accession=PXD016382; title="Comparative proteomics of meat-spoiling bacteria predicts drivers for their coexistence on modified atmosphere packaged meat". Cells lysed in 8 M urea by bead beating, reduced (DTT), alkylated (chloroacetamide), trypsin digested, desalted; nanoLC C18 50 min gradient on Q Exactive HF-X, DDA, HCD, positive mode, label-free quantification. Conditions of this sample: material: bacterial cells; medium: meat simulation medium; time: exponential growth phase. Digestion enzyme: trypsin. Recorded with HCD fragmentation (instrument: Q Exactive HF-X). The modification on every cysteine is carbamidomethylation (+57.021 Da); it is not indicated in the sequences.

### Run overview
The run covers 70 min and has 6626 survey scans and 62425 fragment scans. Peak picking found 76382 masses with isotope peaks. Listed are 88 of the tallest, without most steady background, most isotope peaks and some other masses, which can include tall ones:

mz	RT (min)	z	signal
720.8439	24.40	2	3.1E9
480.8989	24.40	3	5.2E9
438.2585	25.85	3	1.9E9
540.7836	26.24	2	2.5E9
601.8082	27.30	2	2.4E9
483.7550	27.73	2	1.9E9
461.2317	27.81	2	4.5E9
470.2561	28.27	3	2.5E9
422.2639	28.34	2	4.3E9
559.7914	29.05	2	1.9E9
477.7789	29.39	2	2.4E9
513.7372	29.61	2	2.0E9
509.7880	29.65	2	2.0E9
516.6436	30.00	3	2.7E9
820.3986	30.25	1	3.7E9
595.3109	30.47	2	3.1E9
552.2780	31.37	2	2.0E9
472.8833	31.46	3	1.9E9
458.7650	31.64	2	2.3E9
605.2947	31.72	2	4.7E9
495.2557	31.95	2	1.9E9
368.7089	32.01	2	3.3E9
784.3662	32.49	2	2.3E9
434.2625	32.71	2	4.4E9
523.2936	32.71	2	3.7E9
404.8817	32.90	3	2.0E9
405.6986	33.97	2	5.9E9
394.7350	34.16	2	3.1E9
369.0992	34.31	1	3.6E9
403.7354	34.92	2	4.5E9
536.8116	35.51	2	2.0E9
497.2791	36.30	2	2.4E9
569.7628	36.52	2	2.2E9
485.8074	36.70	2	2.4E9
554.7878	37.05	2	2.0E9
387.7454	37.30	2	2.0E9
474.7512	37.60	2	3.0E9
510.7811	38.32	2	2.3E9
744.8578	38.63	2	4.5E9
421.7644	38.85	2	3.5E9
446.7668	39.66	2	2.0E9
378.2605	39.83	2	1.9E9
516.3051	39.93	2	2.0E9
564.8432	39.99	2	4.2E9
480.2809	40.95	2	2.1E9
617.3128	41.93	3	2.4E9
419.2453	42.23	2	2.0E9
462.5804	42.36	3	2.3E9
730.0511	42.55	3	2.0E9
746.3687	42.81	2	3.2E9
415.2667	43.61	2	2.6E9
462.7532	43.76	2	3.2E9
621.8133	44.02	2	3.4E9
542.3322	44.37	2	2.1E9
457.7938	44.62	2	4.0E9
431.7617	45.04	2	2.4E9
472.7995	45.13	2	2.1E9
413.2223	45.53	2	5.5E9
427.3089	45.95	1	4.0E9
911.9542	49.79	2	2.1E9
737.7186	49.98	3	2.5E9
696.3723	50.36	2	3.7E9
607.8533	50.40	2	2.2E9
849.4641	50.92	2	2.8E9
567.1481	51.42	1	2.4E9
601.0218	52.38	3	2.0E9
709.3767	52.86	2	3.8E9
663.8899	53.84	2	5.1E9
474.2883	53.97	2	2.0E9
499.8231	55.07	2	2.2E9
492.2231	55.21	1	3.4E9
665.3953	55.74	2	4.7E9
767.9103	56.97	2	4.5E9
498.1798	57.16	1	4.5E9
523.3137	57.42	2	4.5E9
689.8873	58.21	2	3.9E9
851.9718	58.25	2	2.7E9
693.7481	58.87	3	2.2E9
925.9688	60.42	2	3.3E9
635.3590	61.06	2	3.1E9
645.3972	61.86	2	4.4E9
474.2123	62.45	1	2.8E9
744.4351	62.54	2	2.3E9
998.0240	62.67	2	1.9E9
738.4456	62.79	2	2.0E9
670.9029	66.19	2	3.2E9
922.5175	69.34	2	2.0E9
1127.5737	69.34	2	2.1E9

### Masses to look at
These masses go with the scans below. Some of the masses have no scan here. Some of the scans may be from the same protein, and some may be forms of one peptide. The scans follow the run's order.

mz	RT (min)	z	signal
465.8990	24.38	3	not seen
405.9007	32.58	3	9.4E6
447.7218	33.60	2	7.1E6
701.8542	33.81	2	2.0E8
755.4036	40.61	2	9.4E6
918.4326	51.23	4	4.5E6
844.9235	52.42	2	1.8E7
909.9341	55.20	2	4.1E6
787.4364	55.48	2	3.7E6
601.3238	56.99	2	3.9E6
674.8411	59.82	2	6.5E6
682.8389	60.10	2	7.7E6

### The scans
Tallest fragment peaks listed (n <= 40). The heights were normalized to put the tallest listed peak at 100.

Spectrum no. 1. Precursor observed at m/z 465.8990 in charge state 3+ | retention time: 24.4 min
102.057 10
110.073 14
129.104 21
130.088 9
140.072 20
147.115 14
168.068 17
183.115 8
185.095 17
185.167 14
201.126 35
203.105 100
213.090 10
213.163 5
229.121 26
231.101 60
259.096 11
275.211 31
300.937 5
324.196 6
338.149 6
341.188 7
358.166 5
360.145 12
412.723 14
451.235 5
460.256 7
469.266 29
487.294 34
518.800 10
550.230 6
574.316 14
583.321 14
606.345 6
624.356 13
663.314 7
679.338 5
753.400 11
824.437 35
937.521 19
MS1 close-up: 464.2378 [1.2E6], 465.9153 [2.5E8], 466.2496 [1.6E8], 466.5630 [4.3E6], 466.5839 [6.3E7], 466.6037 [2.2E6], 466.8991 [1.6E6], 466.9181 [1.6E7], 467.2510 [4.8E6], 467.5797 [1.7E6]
Peak labels: none
Proposed peptides: not identified

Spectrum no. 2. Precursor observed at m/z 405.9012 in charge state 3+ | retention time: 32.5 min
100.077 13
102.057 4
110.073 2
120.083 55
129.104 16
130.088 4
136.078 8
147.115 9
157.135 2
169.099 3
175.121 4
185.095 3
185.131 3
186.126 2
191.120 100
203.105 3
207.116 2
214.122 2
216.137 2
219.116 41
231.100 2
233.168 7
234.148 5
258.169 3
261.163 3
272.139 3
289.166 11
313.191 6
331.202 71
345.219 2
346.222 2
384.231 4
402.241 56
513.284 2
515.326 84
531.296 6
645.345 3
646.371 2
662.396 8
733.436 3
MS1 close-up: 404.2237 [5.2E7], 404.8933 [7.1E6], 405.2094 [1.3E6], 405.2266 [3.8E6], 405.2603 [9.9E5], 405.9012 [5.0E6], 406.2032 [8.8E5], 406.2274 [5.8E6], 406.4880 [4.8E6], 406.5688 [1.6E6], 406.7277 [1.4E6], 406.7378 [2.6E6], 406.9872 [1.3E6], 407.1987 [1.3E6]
Peak labels: 175.121 y1, 289.166 y2, 402.241 y3, 531.296 y4, 272.139 y2-NH3, 513.284 y4-H2O
Proposed peptides: {"VKTELNELNR": "90%"}
Protein: DNA repair protein RadA (radA, A0AAW9K5P1)

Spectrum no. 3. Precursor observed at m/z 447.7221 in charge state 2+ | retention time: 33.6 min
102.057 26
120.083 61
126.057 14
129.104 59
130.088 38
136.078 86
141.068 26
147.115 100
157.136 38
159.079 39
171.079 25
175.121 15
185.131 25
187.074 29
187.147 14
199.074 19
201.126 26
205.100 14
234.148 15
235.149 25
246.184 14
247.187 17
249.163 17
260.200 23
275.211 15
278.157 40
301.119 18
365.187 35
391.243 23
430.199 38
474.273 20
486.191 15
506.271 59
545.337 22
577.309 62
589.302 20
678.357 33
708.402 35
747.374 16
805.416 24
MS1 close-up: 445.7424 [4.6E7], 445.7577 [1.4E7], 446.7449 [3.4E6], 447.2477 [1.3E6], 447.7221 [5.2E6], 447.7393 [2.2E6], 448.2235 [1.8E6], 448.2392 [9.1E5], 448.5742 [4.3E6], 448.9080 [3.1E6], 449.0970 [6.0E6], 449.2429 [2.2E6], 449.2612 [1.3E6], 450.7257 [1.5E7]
Peak labels: 147.115 y1, 278.157 y2, 391.243 y3, 506.271 y4, 577.309 y5, 678.357 y6, 129.104 y1-H2O, 130.088 y1-NH3, 747.374 y7-H2O, 199.074 b2-H2O, 486.191 b5-H2O, 102.057 a1
Proposed peptides: {"ESTADLMK": "99%"}
Protein: DNA repair protein RadA (radA, A0AAW9K5P1)

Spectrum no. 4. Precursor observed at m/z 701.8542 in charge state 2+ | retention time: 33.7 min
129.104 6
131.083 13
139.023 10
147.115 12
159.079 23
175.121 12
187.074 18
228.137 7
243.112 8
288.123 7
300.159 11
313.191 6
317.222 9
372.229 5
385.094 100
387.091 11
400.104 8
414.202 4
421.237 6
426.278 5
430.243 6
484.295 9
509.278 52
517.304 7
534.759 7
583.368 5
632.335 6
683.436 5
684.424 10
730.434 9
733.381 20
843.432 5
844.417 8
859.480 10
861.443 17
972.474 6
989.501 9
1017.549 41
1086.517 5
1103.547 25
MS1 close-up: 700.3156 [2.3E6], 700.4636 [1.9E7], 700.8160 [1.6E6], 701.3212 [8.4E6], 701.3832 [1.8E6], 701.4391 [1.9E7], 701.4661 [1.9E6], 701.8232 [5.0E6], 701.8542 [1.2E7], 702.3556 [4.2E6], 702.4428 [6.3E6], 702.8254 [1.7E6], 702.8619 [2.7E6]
Peak labels: 147.115 y1, 317.222 y3, 517.304 y5, 632.335 y6, 733.381 y7, 861.443 y8, 989.501 y9, 1103.547 y10, 187.074 b2, 300.159 b3, 414.202 b4, 129.104 y1-H2O, 843.432 y8-H2O, 844.417 y8-NH3, 972.474 y9-NH3, 1086.517 y10-NH3, 159.079 a2, 288.123 int. TDA
Proposed peptides: {"DAINQQTDAEGLK": "99%"}
Protein: Tyrosine--tRNA ligase (tyrS, A0AAW9JQI6)

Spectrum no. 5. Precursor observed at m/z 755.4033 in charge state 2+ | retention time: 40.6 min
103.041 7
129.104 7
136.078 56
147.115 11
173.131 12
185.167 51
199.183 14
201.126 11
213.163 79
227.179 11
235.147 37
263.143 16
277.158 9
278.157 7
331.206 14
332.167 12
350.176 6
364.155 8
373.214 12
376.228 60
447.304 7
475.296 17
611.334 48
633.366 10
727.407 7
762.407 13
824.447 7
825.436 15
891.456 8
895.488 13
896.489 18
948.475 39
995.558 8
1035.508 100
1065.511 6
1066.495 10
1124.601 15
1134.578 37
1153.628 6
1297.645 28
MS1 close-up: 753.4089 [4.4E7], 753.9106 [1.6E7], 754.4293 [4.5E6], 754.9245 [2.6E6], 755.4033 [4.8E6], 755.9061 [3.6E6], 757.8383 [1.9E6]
Peak labels: 147.115 y1, 633.366 y6, 762.407 y7, 891.456 y8, 948.475 y9, 1134.578 y11, 1297.645 y12, 213.163 b2, 376.228 b3, 475.296 b4, 1035.508 b10, 129.104 y1-H2O, 185.167 a2, 447.304 a4, 235.147 int. YV-CO, 263.143 int. YV, 277.158 int. LY, 332.167 int. YVS-H2O, 350.176 int. YVS, 136.078 imm(Y)
Proposed peptides: {"VLYVSGEESASQIK": "99%"}
Protein: DNA repair protein RadA (radA, A0AAW9K5P1)

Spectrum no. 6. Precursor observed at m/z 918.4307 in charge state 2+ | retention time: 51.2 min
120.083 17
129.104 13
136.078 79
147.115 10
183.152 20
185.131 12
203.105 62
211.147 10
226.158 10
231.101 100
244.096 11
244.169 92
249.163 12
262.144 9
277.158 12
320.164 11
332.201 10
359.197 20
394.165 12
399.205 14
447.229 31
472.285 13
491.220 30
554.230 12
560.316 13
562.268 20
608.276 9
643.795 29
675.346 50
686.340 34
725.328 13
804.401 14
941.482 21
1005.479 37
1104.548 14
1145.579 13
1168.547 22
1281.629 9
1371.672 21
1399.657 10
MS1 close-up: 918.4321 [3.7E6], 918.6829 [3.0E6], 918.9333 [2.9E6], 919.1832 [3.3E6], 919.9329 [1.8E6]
Peak labels: 1005.479 y9, 1168.547 y10, 1281.629 y11, 244.096 b3, 554.230 b5, 941.482 y9-CH4SO, 1104.548 y10-CH4SO, 120.083 imm(F), 136.078 imm(Y)
Proposed peptides: {"GADFYIYPETDM(+15.99)GAIR with an M+1 precursor": "75%"}
Protein: DNA repair protein RadA (radA, A0AAW9K5P1), if the peptide is right

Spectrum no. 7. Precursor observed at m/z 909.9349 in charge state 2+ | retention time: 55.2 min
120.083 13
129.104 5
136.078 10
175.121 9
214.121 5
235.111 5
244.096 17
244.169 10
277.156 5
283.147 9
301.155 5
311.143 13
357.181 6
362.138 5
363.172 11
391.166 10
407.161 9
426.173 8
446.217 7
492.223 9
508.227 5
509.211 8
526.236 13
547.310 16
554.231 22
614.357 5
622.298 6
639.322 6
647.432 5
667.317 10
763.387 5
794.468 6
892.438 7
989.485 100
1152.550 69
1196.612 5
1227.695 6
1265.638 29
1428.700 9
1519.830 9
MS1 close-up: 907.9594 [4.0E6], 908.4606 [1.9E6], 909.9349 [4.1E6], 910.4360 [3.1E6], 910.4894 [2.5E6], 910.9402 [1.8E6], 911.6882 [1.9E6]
Peak labels: 175.121 y1, 547.310 y5, 763.387 y7, 892.438 y8, 989.485 y9, 1152.550 y10, 1265.638 y11, 1428.700 y12, 244.096 b3, 391.166 b4, 554.231 b5, 667.317 b6, 363.172 a4, 526.236 a5, 639.322 a6, 277.156 int. YI, 283.147 int. FY-CO, 311.143 int. FY, 426.173 int. DFY, 120.083 imm(F), 136.078 imm(Y)
Proposed peptides: {"GADFYIYPETDMGAIR": "99%"}
Protein: DNA repair protein RadA (radA, A0AAW9K5P1)

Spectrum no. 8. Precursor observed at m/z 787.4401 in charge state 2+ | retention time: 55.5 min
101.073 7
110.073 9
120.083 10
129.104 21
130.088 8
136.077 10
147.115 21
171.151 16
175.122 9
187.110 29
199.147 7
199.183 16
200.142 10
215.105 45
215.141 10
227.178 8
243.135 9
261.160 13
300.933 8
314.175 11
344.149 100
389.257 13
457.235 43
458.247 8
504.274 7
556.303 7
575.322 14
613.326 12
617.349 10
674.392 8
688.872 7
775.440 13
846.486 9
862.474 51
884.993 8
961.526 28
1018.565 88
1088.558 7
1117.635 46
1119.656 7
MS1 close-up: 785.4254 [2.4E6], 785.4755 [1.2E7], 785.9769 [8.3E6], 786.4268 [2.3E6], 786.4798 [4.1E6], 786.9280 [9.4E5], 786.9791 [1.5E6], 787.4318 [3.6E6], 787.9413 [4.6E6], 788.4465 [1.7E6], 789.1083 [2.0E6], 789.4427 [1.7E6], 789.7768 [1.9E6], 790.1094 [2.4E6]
Peak labels: 175.122 y1, 389.257 y3, 575.322 y5, 674.392 y6, 775.440 y7, 862.474 y8, 1018.565 y10, 1117.635 y11, 215.105 b2, 344.149 b3, 457.235 b4, 556.303 b5, 613.326 b6, 187.110 a2, 215.141 int. TI, 243.135 int. EI
Proposed peptides: {"DVEIVGVSTVADTIR": "99%"}
Protein: DNA repair protein RadA (radA, A0AAW9K5P1)

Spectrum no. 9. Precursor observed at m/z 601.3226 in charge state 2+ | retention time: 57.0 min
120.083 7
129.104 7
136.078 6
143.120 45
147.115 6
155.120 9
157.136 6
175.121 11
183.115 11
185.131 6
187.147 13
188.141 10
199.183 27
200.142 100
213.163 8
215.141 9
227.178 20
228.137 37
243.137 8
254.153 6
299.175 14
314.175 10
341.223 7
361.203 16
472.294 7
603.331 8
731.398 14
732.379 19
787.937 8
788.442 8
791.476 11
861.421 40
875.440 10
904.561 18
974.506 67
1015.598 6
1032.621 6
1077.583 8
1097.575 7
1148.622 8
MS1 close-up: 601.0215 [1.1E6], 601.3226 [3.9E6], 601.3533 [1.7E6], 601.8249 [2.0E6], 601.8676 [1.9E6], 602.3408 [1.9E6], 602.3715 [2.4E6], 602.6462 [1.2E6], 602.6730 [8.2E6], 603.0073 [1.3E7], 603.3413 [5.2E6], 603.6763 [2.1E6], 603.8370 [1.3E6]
Peak labels: 175.121 y1, 361.203 y2, 603.331 y4, 732.379 y5, 861.421 y6, 974.506 y7, 228.137 b2, 341.223 b3, 200.142 a2, 199.183 int. II-CO, 215.141 int. IE-CO, 227.178 int. II, 243.137 int. IE
Proposed peptides: {"NIIEELEWR": "99%"}
Protein: Tyrosine--tRNA ligase (tyrS, A0AAW9JQI6)

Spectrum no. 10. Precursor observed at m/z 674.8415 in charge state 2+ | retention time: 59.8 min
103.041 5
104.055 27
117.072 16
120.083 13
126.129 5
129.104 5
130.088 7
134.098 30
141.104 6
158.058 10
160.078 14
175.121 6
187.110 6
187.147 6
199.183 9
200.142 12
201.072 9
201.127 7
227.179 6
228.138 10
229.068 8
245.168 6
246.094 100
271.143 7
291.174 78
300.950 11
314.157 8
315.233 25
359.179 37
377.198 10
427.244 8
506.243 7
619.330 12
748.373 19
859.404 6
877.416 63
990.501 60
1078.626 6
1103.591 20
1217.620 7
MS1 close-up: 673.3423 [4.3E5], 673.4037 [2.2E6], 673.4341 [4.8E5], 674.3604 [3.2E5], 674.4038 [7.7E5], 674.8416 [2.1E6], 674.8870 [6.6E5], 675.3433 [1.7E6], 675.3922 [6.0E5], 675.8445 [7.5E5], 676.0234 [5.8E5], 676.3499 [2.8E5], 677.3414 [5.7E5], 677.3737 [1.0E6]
Peak labels: 175.121 y1, 377.198 y2, 506.243 y3, 619.330 y4, 748.373 y5, 877.416 y6, 990.501 y7, 1103.591 y8, 1217.620 y9, 246.094 b2, 359.179 b3, 859.404 y6-H2O, 229.068 b2-NH3, 199.183 int. II-CO, 200.142 int. NI-CO, 227.179 int. II, 228.138 int. NI, 104.055 imm(M)
Proposed peptides: {"MNIIEELEW(+15.99)R": "90%"}
Protein: Tyrosine--tRNA ligase (tyrS, A0AAW9JQI6)

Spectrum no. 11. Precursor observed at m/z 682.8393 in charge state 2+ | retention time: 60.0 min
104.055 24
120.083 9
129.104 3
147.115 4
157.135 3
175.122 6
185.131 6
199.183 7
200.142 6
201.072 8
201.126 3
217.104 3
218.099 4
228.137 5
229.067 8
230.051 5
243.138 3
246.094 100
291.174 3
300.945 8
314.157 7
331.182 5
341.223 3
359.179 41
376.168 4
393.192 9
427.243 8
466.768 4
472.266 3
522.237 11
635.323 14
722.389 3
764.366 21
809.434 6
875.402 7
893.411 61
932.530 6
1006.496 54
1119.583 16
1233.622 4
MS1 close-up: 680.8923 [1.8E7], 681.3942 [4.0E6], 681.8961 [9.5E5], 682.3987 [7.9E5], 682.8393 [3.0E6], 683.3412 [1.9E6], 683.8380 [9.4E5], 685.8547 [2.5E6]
Relative to scan 10, this peptide measures about 16.00 Da heavier. Shared peaks include scan 10's b2, b3 and y1. Shifted by that mass: scan 10's y2 to 393.192, y3 to 522.237, y4 to 635.323, y5 to 764.366, y6 to 893.411.
Peak labels: 175.122 y1, 393.192 y2, 522.237 y3, 635.323 y4, 764.366 y5, 893.411 y6, 1006.496 y7, 1119.583 y8, 1233.622 y9, 246.094 b2, 359.179 b3, 472.266 b4, 376.168 y2-NH3, 875.402 y6-H2O, 229.067 b2-NH3, 218.099 a2, 331.182 a3, 200.142 int. NI-CO, 228.137 int. NI, 243.138 int. IE, 341.223 int. NII, 104.055 imm(M)
Proposed peptides: {"MNIIEELEW(+31.99)R": "90%"}
Protein: Tyrosine--tRNA ligase (tyrS, A0AAW9JQI6)

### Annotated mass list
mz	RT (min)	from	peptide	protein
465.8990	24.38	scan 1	not assigned	-
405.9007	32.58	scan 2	VKTELNELNR	radA
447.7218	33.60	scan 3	ESTADLMK	radA
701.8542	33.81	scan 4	DAINQQTDAEGLK	tyrS
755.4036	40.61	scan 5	VLYVSGEESASQIK	radA
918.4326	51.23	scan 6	GADFYIYPETDM(+15.99)GAIR with an M+1 precursor (uncertain)	radA, if the peptide is right
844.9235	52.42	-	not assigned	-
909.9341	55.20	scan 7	GADFYIYPETDMGAIR	radA
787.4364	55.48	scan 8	DVEIVGVSTVADTIR	radA
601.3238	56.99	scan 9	NIIEELEWR	tyrS
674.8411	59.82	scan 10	MNIIEELEW(+15.99)R	tyrS
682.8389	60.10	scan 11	MNIIEELEW(+31.99)R	tyrS

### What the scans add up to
- Scans 2, 3, 5, 7 and 8: 5 peptides of DNA repair protein RadA (radA, A0AAW9K5P1). These scans cover residues 72-81, 121-134, 144-159, 195-202 and 438-452 of its 458 residues. Scan 6 may belong here too.
- Scans 4, 9, 10 and 11: 3 peptides of Tyrosine--tRNA ligase (tyrS, A0AAW9JQI6). These scans cover residues 1-23 of its 419 residues.